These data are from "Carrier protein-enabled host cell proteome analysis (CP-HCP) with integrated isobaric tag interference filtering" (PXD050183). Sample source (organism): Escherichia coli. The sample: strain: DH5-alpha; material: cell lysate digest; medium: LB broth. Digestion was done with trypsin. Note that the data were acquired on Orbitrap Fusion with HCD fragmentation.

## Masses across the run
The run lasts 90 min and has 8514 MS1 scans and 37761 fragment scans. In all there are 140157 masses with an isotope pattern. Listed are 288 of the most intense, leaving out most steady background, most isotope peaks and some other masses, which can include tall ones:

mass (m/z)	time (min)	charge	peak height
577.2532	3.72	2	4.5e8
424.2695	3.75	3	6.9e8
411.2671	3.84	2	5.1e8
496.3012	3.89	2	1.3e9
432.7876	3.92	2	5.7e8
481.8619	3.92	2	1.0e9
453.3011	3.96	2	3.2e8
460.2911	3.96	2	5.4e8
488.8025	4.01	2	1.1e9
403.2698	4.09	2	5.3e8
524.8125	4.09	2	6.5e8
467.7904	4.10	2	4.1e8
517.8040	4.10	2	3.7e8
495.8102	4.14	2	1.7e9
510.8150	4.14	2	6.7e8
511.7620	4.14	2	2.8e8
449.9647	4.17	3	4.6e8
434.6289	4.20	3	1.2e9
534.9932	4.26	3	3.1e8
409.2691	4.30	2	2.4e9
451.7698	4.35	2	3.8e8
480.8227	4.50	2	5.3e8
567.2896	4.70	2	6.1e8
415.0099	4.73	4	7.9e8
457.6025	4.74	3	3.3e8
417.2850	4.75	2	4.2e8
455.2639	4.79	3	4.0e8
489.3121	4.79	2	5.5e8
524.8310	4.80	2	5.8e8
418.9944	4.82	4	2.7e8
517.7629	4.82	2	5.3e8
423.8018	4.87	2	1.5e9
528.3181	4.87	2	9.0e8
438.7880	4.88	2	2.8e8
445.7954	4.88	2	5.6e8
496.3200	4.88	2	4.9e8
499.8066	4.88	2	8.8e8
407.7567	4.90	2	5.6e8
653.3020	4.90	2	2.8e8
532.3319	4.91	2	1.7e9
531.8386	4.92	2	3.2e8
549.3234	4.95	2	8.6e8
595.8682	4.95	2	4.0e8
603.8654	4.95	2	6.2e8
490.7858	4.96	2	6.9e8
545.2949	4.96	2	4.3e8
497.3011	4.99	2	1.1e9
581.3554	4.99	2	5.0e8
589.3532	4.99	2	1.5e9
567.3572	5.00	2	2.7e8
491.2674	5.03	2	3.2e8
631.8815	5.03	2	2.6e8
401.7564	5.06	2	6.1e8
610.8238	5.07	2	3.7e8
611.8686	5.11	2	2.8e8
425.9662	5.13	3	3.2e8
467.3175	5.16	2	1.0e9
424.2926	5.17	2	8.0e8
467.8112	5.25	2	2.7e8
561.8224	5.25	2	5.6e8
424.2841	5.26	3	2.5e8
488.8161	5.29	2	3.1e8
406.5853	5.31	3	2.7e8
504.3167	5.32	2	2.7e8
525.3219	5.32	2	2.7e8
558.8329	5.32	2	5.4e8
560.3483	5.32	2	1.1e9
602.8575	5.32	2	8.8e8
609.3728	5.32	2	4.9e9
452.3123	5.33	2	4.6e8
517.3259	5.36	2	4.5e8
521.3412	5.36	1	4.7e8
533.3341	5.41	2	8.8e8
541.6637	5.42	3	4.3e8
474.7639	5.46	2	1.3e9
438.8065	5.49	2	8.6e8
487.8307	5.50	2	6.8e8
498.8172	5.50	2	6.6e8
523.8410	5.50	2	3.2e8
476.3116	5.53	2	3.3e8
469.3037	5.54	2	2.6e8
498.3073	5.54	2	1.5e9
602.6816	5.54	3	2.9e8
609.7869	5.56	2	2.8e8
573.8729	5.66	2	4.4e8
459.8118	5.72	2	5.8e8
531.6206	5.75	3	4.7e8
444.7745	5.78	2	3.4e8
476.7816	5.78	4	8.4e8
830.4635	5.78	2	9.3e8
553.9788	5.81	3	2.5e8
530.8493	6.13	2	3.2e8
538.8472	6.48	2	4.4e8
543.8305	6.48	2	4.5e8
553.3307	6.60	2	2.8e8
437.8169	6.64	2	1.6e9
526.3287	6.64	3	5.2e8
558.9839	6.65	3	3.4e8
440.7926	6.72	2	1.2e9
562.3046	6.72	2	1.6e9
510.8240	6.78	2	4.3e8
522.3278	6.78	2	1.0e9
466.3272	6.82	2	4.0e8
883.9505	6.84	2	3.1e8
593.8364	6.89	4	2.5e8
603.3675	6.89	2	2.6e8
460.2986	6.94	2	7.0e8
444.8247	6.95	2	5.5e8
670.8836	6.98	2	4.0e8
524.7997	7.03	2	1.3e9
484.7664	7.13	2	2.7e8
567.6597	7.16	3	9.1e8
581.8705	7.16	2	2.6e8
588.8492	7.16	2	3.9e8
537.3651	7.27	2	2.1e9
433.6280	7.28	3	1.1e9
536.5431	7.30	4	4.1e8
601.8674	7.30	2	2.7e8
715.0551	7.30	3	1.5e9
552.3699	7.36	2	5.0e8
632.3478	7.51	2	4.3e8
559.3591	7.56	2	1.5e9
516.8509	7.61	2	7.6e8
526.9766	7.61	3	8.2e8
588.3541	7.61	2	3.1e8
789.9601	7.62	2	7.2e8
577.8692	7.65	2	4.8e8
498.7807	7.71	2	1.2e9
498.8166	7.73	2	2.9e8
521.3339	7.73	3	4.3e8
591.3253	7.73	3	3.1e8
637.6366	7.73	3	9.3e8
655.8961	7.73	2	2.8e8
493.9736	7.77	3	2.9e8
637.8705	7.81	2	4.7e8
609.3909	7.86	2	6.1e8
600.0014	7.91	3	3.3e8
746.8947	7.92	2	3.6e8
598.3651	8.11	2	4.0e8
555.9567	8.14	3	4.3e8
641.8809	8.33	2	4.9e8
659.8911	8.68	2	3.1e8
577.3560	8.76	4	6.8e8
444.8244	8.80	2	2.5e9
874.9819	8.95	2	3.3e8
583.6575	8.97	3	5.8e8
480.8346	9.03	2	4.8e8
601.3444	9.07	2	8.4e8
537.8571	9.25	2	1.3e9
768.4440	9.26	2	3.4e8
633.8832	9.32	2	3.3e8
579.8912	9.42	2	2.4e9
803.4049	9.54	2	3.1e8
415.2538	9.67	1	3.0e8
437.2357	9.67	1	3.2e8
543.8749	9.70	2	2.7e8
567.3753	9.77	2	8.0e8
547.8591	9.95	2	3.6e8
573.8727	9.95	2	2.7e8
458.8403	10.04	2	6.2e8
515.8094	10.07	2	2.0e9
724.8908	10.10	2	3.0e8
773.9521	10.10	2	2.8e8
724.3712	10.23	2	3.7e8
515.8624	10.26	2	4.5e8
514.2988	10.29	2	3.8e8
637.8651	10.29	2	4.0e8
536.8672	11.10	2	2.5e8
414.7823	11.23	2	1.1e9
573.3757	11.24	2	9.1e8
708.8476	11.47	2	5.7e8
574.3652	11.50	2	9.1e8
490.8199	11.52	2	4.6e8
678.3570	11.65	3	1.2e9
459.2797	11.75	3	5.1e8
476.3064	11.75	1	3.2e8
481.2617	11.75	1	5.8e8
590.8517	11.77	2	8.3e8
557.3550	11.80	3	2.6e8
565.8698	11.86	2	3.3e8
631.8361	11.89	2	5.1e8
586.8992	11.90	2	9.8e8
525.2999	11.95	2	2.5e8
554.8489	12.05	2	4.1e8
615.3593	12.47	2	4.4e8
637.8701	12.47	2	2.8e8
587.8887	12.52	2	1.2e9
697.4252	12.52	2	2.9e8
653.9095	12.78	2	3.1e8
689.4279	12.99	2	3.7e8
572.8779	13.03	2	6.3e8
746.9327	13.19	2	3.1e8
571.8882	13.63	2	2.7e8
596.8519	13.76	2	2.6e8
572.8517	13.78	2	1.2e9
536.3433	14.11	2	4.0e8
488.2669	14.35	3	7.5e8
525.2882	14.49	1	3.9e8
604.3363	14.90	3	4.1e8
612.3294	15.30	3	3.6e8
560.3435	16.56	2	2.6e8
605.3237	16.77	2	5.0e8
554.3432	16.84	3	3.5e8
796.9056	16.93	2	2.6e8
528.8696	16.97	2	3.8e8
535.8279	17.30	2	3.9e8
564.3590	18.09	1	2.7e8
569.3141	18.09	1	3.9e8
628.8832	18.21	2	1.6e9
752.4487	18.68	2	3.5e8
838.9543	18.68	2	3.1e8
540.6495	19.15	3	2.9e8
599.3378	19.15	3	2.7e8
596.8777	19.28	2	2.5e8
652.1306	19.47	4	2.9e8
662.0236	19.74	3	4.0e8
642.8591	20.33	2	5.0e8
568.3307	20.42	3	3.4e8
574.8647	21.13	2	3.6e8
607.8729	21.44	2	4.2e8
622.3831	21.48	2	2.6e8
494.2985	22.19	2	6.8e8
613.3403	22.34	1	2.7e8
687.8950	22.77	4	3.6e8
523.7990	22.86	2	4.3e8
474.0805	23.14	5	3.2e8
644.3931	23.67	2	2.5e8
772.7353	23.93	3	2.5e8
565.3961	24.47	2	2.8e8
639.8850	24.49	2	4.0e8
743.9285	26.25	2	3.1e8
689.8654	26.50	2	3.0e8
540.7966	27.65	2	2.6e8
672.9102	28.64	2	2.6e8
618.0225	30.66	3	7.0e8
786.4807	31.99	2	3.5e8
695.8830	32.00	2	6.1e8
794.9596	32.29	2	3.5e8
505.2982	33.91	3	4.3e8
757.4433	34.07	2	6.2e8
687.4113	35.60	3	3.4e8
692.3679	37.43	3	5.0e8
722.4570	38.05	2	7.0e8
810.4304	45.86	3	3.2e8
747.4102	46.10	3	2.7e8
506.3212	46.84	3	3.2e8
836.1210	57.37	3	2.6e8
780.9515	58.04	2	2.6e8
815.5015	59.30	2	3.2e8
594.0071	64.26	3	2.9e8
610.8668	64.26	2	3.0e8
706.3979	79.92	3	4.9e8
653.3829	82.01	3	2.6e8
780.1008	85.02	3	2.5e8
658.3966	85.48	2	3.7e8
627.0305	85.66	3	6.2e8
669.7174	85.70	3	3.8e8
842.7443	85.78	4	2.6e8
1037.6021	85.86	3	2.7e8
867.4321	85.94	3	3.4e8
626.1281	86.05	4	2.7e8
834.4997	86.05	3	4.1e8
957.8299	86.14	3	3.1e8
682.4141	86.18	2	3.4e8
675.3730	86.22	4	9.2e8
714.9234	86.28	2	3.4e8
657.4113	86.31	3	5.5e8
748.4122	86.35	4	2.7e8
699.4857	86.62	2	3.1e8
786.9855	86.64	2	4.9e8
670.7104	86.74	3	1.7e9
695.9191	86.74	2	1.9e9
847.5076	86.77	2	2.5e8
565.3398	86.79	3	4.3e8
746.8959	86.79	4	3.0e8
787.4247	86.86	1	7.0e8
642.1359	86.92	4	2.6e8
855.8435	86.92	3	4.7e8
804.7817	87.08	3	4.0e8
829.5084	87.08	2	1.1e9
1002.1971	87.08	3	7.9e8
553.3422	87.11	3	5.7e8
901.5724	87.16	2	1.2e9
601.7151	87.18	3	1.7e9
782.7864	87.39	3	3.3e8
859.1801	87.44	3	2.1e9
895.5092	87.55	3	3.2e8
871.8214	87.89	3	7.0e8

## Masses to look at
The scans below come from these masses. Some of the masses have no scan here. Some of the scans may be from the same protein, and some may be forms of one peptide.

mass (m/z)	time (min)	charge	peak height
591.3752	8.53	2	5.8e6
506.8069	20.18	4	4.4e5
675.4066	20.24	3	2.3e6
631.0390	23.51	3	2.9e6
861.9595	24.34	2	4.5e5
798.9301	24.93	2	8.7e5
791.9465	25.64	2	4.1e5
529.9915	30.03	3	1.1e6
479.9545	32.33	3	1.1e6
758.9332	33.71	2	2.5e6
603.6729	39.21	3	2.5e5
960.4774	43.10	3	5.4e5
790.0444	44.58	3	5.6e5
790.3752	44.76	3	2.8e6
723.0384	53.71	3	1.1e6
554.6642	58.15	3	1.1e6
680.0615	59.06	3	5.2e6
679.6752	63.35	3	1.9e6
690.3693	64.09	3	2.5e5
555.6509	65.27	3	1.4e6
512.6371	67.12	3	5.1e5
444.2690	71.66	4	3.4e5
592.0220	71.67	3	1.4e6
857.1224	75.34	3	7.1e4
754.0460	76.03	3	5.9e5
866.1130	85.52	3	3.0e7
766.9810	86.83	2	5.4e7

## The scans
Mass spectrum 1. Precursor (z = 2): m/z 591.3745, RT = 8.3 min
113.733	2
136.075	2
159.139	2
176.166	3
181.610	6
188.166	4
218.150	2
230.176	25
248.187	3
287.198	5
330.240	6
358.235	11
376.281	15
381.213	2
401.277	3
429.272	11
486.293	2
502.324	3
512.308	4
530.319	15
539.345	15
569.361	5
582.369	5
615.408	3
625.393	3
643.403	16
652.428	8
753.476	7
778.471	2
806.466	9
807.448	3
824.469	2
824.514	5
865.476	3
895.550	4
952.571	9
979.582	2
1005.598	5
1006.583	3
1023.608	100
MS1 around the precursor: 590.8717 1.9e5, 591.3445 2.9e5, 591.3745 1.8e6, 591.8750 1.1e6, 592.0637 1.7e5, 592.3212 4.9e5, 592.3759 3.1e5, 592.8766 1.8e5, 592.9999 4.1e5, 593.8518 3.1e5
Assigned peaks:
136.075: immonium Y
287.198: b_1
330.240: a_2
358.235: b_2
376.281: y_1
401.277: a_3
429.272: b_3
502.324: a_4
512.308: b_4-H2O
530.319: b_4
539.345: y_2
582.369: parent-H2O++
615.408: a_5
625.393: b_5-H2O
643.403: b_5
652.428: y_3
753.476: y_4
778.471: a_6
806.466: b_6
824.514: y_5
895.550: y_6
Best hit: (+229.16)-GAATLYK(+229.16)
Probability: 95%

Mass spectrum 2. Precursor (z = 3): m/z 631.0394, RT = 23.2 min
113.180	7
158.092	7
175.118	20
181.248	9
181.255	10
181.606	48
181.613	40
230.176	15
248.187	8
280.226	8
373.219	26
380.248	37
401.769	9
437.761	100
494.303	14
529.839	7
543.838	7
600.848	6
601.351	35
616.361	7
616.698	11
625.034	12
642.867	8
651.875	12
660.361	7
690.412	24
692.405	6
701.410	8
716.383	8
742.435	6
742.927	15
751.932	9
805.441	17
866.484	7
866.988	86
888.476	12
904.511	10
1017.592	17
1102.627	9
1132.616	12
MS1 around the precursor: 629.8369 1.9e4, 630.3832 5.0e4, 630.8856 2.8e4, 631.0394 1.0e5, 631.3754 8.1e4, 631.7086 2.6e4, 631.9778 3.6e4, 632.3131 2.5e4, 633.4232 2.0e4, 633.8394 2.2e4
Assigned peaks:
158.092: y_1-NH3
175.118: y_1
380.248: b_3++
437.761: b_4++
494.303: b_5++
543.838: b_6++
601.351: b_7++
625.034: parent-H2O+++
642.867: b_8-H2O++
651.875: b_8++
690.412: y_6
692.405: b_9-H2O++
701.410: b_9++
742.927: b_10-H2O++
751.932: b_10++
805.441: y_7
904.511: y_8
1017.592: y_9
1132.616: y_10
Best hit: (+229.16)-K(+229.16)GDDIVDTVTLTR
Probability: 99%

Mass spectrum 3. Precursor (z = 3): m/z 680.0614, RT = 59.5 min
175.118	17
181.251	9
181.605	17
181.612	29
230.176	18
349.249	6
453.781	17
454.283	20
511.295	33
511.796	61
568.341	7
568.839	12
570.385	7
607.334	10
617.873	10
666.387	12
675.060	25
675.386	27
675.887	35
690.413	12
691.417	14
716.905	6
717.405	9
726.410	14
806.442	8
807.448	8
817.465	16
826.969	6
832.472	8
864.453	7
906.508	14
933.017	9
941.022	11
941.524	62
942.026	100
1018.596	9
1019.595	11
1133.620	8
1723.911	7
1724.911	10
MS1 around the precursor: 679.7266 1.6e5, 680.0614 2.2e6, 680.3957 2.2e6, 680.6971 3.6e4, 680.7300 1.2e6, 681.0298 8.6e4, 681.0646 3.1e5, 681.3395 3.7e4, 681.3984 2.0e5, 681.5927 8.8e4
Relative to scan 2, the neutral mass is about 147.07 Da heavier. The peaks in common include scan 2's y_1 and y_6. Moved by the same mass, divided by the ion's charge: scan 2's b_3++ to 453.781 (b_4++ here), b_4++ to 511.295 (b_5++ here).
Assigned peaks:
175.118: y_1
349.249: a_1
453.781: b_4++
511.295: b_5++
690.413: y_6
Best hit: (+229.16)-FK(+229.16)GDDIVDTVTLTR
Probability: 90%

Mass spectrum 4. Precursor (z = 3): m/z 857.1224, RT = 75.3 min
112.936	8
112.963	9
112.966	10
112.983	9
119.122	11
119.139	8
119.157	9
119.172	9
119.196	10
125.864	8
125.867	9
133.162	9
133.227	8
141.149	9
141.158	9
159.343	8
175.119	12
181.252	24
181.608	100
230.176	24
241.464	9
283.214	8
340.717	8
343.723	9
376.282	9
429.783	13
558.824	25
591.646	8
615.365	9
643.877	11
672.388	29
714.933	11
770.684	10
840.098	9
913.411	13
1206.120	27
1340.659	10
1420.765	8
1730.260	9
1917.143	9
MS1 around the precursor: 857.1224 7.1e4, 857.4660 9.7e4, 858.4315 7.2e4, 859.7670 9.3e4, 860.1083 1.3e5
Assigned peaks:
175.119: y_1
429.783: b_4++
558.824: b_6++
615.365: b_7++
643.877: b_8++
672.388: b_9++
913.411: y_7
1340.659: y_12
Best hit: (+229.16)-VK(+229.16)GDEELGGISIYAFNENR
Probability: 90%

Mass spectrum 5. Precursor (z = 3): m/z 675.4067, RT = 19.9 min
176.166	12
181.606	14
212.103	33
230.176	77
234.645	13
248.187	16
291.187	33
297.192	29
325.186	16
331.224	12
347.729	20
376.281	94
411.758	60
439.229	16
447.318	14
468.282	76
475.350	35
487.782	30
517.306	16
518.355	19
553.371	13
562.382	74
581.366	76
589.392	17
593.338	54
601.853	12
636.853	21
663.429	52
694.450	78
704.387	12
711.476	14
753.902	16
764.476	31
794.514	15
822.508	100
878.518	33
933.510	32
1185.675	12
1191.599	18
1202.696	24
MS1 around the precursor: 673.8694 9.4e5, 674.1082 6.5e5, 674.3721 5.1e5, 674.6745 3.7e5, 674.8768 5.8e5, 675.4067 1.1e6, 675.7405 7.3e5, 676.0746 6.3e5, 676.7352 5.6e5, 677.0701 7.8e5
Assigned peaks:
212.103: int. PGG
234.645: b_2++
291.187: b_3++
331.224: b_1
347.729: b_4++
376.281: y_1
411.758: b_5++
468.282: b_2
475.350: y_2
517.306: b_8++
553.371: a_3
562.382: y_3
581.366: b_3
593.338: y_10-NH3++
601.853: y_10++
663.429: y_4
694.450: b_4
764.476: y_5
794.514: a_5
822.508: b_5
878.518: y_6
1185.675: y_10-NH3
1202.696: y_10
Best hit: (+229.16)-THLLQPGGLNTTSVK(+229.16)
Probability: 99%

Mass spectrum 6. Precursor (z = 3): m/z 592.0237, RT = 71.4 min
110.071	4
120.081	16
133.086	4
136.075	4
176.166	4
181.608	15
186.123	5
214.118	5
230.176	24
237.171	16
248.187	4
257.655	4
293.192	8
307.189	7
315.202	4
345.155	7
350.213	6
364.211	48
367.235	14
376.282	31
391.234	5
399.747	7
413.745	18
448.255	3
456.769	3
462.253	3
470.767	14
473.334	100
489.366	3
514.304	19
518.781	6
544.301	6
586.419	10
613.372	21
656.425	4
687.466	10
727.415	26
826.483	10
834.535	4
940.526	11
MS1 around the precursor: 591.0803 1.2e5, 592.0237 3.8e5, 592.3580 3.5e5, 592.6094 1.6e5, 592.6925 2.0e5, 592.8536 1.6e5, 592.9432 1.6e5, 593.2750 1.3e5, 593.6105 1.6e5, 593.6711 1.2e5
Assigned peaks:
110.071: immonium H
120.081: immonium F
186.123: int. VN-CO
214.118: int. VN
237.171: y_2++
257.655: b_2++
307.189: b_3++
364.211: b_4++
367.235: b_1
376.282: y_1
413.745: b_5++
462.253: b_6-NH3++
470.767: b_6++
473.334: y_2
514.304: b_2
544.301: b_7++
586.419: y_3
613.372: b_3
687.466: y_4
727.415: b_4
826.483: b_5
834.535: y_5
940.526: b_6
Best hit: (+229.16)-HFVNVNFTLPK(+229.16)
Probability: 99%

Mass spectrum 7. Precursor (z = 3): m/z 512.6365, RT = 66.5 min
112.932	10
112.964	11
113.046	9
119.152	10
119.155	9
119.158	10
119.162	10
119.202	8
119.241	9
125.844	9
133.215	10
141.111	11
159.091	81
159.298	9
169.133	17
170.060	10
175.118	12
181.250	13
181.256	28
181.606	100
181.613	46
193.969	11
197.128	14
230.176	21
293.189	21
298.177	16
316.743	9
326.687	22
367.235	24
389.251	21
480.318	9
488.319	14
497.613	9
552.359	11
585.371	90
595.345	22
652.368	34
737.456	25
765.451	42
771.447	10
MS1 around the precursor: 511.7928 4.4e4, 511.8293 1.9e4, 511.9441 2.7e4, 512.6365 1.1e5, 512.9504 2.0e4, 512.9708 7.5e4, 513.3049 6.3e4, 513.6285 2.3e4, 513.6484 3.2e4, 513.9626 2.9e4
Assigned peaks:
159.091: immonium W
169.133: int. PV-CO
175.118: y_1
197.128: int. PV
293.189: y_5++
298.177: b_3++
326.687: b_4++
367.235: b_1
389.251: y_3
480.318: b_2
488.319: y_4
585.371: y_5
595.345: b_3
652.368: b_4
737.456: a_5
765.451: b_5
771.447: y_6
Best hit: (+229.16)-HIDGLWPVLTR
Probability: 99%

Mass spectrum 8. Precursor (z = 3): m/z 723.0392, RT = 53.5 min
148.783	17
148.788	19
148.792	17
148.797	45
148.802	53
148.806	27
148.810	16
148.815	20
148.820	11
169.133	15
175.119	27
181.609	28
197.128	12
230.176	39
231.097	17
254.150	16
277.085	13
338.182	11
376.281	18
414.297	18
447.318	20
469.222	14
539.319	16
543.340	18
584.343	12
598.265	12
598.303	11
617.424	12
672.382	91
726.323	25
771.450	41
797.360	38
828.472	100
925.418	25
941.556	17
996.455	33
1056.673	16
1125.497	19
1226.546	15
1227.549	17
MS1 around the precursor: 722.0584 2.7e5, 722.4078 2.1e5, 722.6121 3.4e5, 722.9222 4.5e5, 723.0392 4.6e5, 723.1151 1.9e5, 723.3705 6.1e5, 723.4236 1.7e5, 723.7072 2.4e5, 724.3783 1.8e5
Assigned peaks:
175.119: y_1
231.097: int. TE
338.182: y_2
469.222: y_3
598.265: y_4
672.382: b_4
726.323: y_5
771.450: b_5
797.360: y_6
828.472: b_6
925.418: y_7
941.556: b_7
996.455: y_8
1125.497: y_9
1226.546: y_10
1227.549: y_10 isotope
Best hit: (+229.16)-ALEEVGLTEAQAQEMYR
Probability: 99%

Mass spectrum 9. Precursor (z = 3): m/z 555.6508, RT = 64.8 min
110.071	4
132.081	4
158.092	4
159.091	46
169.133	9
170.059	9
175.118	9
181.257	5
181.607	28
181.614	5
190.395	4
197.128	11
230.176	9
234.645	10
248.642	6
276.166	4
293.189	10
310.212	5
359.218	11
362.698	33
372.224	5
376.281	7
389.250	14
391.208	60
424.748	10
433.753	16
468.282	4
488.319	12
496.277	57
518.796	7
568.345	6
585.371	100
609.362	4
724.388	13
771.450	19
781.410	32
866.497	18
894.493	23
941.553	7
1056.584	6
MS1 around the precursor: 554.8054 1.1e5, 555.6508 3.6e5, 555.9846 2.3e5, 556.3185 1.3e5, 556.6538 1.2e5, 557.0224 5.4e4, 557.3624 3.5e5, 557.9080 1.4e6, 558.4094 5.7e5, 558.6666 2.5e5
Relative to scan 7, this peptide measures about 129.04 Da heavier. The peaks in common include scan 7's y_1, y_3, y_4, y_5, y_5++ and y_6. Moved by the same mass, divided by the ion's charge: that scan's b_1 to 496.277 (b_2 here), b_2 to 609.362 (b_3 here), b_3 to 724.388 (b_4 here), b_3++ to 362.698 (b_4++ here), b_4 to 781.410 (b_5 here).
Assigned peaks:
110.071: immonium H
158.092: y_1-NH3
159.091: immonium W
169.133: int. PV-CO
175.118: y_1
197.128: int. PV
248.642: b_2++
276.166: y_2
293.189: y_5++
310.212: int. PVL
359.218: b_1
362.698: b_4++
372.224: y_3-NH3
389.250: y_3
391.208: b_5++
468.282: a_2
488.319: y_4
496.277: b_2
568.345: y_5-NH3
585.371: y_5
609.362: b_3
724.388: b_4
771.450: y_6
781.410: b_5
866.497: a_6
894.493: b_6
941.553: y_8
1056.584: y_9
Best hit: (+229.16)-EHIDGLWPVLTR
Probability: 99%

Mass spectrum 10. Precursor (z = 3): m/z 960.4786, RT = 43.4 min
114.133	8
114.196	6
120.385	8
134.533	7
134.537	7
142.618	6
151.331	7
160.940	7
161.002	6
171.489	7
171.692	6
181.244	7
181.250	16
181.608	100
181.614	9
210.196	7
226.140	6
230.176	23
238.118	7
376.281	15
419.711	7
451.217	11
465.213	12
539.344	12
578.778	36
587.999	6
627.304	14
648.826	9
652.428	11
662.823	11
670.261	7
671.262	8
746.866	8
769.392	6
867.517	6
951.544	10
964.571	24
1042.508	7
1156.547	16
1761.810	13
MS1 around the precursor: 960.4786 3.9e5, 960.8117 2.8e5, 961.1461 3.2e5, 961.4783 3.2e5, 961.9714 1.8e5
Assigned peaks:
376.281: y_1
465.213: b_5++
539.344: y_2
578.778: b_7++
627.304: b_8++
652.428: y_3
662.823: b_9++
769.392: b_4
867.517: y_6
964.571: y_7
1042.508: b_6
1156.547: b_7
Best hit: (+229.16)-LC(+57.02)EHC(+57.02)LNPAC(+57.02)VATC(+57.02)PSGAIYK(+229.16)
Probability: 99%

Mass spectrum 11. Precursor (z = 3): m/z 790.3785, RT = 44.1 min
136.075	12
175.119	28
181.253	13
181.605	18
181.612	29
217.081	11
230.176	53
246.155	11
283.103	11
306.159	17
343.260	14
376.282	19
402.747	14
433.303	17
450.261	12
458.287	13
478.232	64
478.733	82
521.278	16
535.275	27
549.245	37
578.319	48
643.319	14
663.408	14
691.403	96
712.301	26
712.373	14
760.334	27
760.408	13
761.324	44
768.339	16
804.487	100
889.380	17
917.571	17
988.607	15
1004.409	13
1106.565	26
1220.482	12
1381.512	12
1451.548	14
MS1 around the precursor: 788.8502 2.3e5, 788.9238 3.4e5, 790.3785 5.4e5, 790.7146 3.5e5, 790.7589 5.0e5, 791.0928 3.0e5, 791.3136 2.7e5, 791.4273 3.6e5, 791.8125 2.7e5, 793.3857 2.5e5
Assigned peaks:
136.075: immonium Y
175.119: y_1
217.081: int. SE
306.159: y_2
450.261: b_2
549.245: y_4
578.319: b_3
691.403: b_4
761.324: y_6
804.487: b_5
889.380: y_7
917.571: b_6
988.607: b_7
1004.409: y_8
1220.482: y_10
1451.548: y_12
Best hit: (+229.16)-GYQLLIAC(+57.02)SEDQPDNEMR at M+1
Probability: 99%

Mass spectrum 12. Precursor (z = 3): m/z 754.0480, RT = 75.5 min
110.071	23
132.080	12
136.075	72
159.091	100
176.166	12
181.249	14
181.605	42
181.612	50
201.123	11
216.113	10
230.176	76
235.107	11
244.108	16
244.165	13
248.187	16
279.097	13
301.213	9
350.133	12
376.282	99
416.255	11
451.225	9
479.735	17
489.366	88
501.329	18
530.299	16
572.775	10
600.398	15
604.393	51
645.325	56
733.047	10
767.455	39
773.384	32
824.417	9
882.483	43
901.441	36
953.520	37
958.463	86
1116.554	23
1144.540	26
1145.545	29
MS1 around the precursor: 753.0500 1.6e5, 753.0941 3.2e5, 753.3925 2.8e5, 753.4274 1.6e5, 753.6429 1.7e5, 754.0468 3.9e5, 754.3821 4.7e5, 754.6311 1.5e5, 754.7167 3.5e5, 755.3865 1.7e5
Assigned peaks:
136.075: immonium Y
159.091: immonium W
216.113: int. GW-CO
244.108: int. GW
376.282: y_1
416.255: b_1
489.366: y_2
530.299: b_2
604.393: y_3
645.325: b_3
767.455: y_4
773.384: b_4
882.483: y_5
901.441: b_5
953.520: y_6
958.463: b_6
1116.554: a_7
1144.540: b_7
1145.545: b_7 isotope
Best hit: (+229.16)-WNDQQGWYADYDLK(+229.16)
Probability: 99%

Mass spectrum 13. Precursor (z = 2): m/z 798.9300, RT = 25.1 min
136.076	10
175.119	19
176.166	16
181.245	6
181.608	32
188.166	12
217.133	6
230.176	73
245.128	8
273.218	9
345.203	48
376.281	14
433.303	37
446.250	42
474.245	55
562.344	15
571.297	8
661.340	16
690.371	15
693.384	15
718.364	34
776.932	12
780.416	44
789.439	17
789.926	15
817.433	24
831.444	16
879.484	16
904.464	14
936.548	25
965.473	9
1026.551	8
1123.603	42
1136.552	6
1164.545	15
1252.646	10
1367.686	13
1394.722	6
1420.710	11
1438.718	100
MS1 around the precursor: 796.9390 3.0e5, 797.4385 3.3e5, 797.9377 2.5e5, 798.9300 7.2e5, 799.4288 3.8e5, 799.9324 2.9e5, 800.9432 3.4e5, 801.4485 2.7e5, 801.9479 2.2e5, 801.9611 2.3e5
Assigned peaks:
217.133: int. PF-CO
245.128: int. PF
345.203: b_1
376.281: y_1
433.303: y_2
446.250: a_2
474.245: b_2
562.344: y_3
571.297: b_3
690.371: a_4
693.384: y_4
718.364: b_4
780.416: y_5
789.439: a_5
789.926: parent-H2O++
817.433: b_5
879.484: y_6
904.464: b_6
1026.551: y_7
1123.603: y_8
1136.552: a_8
1164.545: b_8
1252.646: y_9
Best hit: (+229.16)-DEPFVSMEGK(+229.16)
Probability: 99%

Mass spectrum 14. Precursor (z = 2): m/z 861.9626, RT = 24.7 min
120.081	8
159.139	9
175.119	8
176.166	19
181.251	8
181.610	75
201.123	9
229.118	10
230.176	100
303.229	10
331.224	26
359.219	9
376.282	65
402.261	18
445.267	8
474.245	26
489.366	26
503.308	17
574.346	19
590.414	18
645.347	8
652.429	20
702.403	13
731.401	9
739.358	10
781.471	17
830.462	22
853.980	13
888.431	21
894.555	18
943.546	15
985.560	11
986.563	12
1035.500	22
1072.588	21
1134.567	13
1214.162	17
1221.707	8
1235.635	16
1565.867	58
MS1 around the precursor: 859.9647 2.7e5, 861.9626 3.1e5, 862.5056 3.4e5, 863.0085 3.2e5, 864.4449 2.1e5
Assigned peaks:
120.081: immonium F
331.224: a_1
359.219: b_1
376.282: y_1
474.245: b_2
985.560: y_6
986.563: y_6 isotope
Best hit: (+229.16)-EDYTPYTFTK(+229.16)
Probability: 90%

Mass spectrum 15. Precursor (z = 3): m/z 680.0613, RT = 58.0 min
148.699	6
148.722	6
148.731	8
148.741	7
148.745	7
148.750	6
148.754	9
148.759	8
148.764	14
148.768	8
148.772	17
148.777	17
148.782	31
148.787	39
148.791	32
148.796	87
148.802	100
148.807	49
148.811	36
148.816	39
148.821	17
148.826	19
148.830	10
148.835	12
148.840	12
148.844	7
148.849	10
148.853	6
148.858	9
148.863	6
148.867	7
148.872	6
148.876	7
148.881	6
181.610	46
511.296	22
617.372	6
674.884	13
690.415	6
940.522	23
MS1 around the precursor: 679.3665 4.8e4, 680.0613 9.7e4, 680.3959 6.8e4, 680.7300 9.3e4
Relative to scan 2, this peptide measures about 147.07 Da heavier. The peaks in common include scan 2's y_6. Moved by the same mass, divided by the ion's charge: that scan's b_4++ to 511.296 (b_5++ here), b_6++ to 617.372 (b_7++ here), b_7++ to 674.884 (b_8++ here).
Assigned peaks:
511.296: b_5++
617.372: b_7++
674.884: b_8++
690.415: y_6
Best hit: (+229.16)-FK(+229.16)GDDIVDTVTLTR
Probability: 60%

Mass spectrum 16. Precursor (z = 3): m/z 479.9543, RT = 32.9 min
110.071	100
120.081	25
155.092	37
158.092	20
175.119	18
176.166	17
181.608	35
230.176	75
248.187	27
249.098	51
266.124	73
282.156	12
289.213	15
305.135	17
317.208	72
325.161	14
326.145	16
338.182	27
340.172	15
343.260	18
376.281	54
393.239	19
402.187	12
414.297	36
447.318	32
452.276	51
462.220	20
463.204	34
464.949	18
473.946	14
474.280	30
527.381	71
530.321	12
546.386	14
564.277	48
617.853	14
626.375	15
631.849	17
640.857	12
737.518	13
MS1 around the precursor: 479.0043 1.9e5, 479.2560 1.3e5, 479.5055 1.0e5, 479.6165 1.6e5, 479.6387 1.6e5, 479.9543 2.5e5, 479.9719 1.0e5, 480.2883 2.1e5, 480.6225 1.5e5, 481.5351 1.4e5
Assigned peaks:
110.071: immonium H
158.092: y_1-NH3
175.119: y_1
338.182: y_2
343.260: b_1
414.297: b_2
473.946: parent-H2O+++
474.280: parent-NH3+++
527.381: b_3
564.277: y_4
737.518: b_5
Best hit: (+229.16)-LALPLHPEYR
Probability: 99%

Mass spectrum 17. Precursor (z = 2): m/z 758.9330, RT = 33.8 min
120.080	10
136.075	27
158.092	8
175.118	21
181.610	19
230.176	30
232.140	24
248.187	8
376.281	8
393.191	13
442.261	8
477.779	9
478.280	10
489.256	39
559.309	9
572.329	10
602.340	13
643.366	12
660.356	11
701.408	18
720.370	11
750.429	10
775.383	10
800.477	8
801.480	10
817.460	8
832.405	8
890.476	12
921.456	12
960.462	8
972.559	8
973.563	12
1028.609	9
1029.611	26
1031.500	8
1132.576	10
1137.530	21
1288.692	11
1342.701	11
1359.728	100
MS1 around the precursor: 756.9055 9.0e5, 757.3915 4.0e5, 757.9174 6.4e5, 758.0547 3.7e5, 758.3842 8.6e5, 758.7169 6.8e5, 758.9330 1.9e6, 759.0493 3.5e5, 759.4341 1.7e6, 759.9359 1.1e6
Assigned peaks:
158.092: y_1-NH3
175.118: y_1
232.140: y_2
489.256: b_3
572.329: y_11++
602.340: b_4
701.408: b_5
750.429: parent-NH3++
800.477: b_6
972.559: b_8
1028.609: y_10
Best hit: (+229.16)-GSDLVVTAIAEGR
Probability: 99%

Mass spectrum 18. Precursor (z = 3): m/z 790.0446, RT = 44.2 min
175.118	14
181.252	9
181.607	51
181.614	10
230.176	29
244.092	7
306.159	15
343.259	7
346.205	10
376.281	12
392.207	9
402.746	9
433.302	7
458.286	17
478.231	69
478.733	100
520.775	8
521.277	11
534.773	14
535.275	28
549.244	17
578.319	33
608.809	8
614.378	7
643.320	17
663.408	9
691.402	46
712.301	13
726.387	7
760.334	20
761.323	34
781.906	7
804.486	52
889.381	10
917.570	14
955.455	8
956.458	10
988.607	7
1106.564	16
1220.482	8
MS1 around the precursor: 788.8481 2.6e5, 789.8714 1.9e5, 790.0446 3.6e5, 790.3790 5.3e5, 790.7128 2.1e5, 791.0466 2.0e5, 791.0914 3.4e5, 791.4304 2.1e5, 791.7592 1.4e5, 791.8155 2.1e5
Assigned peaks:
175.118: y_1
306.159: y_2
549.244: y_4
578.319: b_3
691.402: b_4
761.323: y_6
804.486: b_5
889.381: y_7
917.570: b_6
988.607: b_7
1220.482: y_10
Best hit: (+229.16)-GYQLLIAC(+57.02)SEDQPDNEMR
Probability: 99%

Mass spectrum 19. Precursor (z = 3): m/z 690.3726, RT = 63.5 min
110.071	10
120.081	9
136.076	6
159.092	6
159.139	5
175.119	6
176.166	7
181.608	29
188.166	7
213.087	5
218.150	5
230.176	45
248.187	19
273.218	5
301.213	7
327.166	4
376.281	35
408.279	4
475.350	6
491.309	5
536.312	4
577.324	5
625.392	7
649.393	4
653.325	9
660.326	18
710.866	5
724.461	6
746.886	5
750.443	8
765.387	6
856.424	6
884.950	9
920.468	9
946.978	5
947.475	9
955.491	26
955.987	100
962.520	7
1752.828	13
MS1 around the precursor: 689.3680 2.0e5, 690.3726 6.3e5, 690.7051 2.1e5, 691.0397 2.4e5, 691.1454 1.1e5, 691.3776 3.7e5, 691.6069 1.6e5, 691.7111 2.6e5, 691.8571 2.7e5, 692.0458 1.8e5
Assigned peaks:
120.081: immonium F
159.092: immonium W
273.218: a_1
301.213: b_1
376.281: y_1
475.350: y_2
577.324: b_3
660.326: b_9++
746.886: y_11++
750.443: y_5
765.387: b_5
884.950: y_13++
962.520: y_7
Best hit: (+229.16)-AFEMGWRPDMSGVK(+229.16)
Probability: 99%

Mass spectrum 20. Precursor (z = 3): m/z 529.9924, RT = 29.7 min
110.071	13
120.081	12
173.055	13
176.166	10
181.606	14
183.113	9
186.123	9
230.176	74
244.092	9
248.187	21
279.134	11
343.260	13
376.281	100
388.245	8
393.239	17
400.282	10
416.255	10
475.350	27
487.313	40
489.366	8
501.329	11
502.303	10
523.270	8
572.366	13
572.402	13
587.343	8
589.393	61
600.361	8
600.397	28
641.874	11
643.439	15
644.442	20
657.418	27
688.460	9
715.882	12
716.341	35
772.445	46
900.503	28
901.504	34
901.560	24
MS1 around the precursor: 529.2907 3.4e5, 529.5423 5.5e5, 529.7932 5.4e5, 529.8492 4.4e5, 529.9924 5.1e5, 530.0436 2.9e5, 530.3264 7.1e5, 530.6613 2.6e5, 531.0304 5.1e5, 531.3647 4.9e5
Assigned peaks:
343.260: b_1
376.281: y_1
489.366: y_2
900.503: y_6-NH3
Best hit: (+229.16)-LIASGTPDDLK(+229.16)
Probability: 45%
Lower-ranked matches: (+229.16)-IGAEPGLGSTVK(+229.16) at M+1 (prob. 25%)
Another sequence also explains some of the peaks.

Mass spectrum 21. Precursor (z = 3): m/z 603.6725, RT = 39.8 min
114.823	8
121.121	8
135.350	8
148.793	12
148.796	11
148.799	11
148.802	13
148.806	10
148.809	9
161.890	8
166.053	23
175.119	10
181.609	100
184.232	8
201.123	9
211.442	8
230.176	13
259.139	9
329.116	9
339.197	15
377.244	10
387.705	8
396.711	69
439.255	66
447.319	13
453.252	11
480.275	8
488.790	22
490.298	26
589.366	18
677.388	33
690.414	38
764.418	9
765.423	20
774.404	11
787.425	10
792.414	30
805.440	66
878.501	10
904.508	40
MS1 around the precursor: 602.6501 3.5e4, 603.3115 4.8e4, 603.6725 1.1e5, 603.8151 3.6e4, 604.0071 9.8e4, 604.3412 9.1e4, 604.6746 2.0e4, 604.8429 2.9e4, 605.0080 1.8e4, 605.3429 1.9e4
Relative to scan 3, the neutral mass is about 229.17 Da lighter. The peaks in common include scan 3's y_1 and y_6. Shifted by that mass, divided by the ion's charge: that scan's b_4++ to 339.197, b_5++ to 396.711.
Assigned peaks:
175.119: y_1
201.123: int. TV
259.139: y_2-NH3
339.197: b_4++
387.705: b_5-H2O++
396.711: b_5++
453.252: b_6++
490.298: y_4
589.366: y_5
677.388: b_4
690.414: y_6
764.418: a_5
774.404: b_5-H2O
787.425: y_7-H2O
792.414: b_5
805.440: y_7
904.508: y_8
Best hit: FK(+229.16)GDDIVDTVTLTR
Probability: 99%

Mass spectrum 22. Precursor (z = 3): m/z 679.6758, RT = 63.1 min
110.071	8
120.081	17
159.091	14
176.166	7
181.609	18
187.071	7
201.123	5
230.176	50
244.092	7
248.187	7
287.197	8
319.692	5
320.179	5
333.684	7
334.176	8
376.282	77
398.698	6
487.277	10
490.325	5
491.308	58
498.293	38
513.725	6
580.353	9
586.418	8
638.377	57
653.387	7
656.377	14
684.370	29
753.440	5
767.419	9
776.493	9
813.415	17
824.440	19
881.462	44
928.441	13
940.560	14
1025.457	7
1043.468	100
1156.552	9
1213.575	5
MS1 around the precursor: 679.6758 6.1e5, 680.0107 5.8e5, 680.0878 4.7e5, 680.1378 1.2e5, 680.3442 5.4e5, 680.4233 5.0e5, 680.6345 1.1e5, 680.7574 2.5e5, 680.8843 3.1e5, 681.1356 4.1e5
Assigned peaks:
120.081: immonium F
159.091: immonium W
187.071: int. GE
244.092: int. GGE
287.197: b_1
319.692: y_3++
376.282: y_1
491.308: y_2
498.293: b_3
638.377: y_3
656.377: a_4
684.370: b_4
767.419: y_4
813.415: b_5
824.440: y_5
881.462: y_6
928.441: b_6
1025.457: b_7-H2O
1043.468: b_7
1156.552: b_8
1213.575: b_9
Best hit: (+229.16)-GPNWEDDLGGEFDK(+229.16)
Probability: 99%

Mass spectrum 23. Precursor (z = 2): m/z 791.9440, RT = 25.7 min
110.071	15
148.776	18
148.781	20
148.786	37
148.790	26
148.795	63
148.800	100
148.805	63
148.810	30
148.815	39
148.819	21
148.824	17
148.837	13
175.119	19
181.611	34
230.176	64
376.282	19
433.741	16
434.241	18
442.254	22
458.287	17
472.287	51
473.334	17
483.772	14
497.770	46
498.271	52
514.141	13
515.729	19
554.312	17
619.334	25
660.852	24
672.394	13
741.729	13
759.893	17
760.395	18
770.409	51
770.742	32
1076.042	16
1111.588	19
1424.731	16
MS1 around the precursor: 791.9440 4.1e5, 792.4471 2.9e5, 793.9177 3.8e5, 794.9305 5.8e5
Assigned peaks:
175.119: y_1
458.287: b_2
472.287: y_4
1111.588: b_9
Best hit: (+229.16)-LDEPGVGVDPISR
Probability: 40%

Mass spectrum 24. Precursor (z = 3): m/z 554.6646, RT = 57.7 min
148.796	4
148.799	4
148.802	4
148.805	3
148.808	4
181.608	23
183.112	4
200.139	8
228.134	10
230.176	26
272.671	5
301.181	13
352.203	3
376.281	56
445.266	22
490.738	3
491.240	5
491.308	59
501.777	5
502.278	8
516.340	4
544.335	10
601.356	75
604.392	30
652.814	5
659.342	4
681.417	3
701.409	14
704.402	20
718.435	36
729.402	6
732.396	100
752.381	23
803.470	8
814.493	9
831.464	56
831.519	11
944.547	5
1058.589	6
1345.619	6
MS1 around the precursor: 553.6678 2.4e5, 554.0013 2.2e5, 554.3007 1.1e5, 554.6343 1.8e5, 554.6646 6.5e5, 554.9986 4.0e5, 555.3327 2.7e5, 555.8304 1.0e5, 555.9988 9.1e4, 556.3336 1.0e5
Assigned peaks:
376.281: y_1
445.266: b_2
491.308: y_2
516.340: a_3
544.335: b_3
601.356: b_4
604.392: y_3
701.409: y_4-NH3
704.402: a_5
718.435: y_4
732.396: b_5
803.470: a_6
814.493: y_5-NH3
831.464: b_6
831.519: y_5
944.547: b_7
1058.589: b_8
Best hit: (+229.16)-SQVGMVLNLDK(+229.16)
Probability: 99%

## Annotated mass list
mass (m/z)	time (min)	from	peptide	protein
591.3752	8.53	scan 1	(+229.16)-GAATLYK(+229.16)	yeiP
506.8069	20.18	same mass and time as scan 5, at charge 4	(+229.16)-THLLQPGGLNTTSVK(+229.16)	treA
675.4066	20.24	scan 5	(+229.16)-THLLQPGGLNTTSVK(+229.16)	treA
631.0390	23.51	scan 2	(+229.16)-K(+229.16)GDDIVDTVTLTR	yeiP
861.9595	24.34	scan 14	(+229.16)-EDYTPYTFTK(+229.16)	yeiP
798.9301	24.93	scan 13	(+229.16)-DEPFVSMEGK(+229.16)	gltD
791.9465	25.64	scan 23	(+229.16)-LDEPGVGVDPISR (only a guess)	ybhF, if the peptide is right
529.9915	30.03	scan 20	(+229.16)-LIASGTPDDLK(+229.16) (only a guess)	ybhF, if the peptide is right
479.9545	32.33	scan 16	(+229.16)-LALPLHPEYR	narH (or a close relative)
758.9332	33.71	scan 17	(+229.16)-GSDLVVTAIAEGR	gltD
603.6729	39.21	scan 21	FK(+229.16)GDDIVDTVTLTR	yeiP
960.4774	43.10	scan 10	(+229.16)-LC(+57.02)EHC(+57.02)LNPAC(+57.02)VATC(+57.02)PSGAIYK(+229.16)	narH
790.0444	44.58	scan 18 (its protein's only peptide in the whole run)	(+229.16)-GYQLLIAC(+57.02)SEDQPDNEMR	cra (rests on one peptide)
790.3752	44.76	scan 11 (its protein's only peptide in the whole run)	(+229.16)-GYQLLIAC(+57.02)SEDQPDNEMR at M+1	cra (rests on one peptide)
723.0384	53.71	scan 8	(+229.16)-ALEEVGLTEAQAQEMYR	narH
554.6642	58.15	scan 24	(+229.16)-SQVGMVLNLDK(+229.16)	narH (or a close relative)
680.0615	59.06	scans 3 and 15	(+229.16)-FK(+229.16)GDDIVDTVTLTR	yeiP
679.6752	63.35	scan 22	(+229.16)-GPNWEDDLGGEFDK(+229.16)	narH
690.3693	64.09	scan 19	(+229.16)-AFEMGWRPDMSGVK(+229.16)	gltD
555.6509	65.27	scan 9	(+229.16)-EHIDGLWPVLTR	treA
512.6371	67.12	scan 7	(+229.16)-HIDGLWPVLTR	treA
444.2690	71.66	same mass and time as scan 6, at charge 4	(+229.16)-HFVNVNFTLPK(+229.16)	treA
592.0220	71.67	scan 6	(+229.16)-HFVNVNFTLPK(+229.16)	treA
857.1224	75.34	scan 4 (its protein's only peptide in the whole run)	(+229.16)-VK(+229.16)GDEELGGISIYAFNENR	lptG (rests on one peptide)
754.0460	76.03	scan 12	(+229.16)-WNDQQGWYADYDLK(+229.16)	treA
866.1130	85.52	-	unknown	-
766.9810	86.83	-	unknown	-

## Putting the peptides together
- Scans 1, 2, 3, 14 and 21: 4 peptides of Elongation factor P-like protein (yeiP, P0A6P0). These scans cover residues 34-40, 56-69 and 88-97 of its 190 residues. Scan 15 may belong here too.
- Scans 5, 6, 7, 9 and 12: 5 peptides of Putative periplasmic trehalase (treA, Q8XDH7). These scans cover residues 88-98, 113-124, 376-389 and 424-438 of its 561 residues.
- Scans 8, 10, 16, 22 and 24: 5 peptides of Respiratory nitrate reductase 1 beta chain (narH, P11349). These scans cover residues 5-15, 141-154, 183-203, 339-348 and 429-445 of its 512 residues. 2 of the peptides could also come from a close relative.
- Scans 13, 17 and 19: 3 peptides of Glutamate synthase [NADPH] small chain (gltD, P09832). These scans cover residues 130-143, 279-288 and 448-460 of its 472 residues.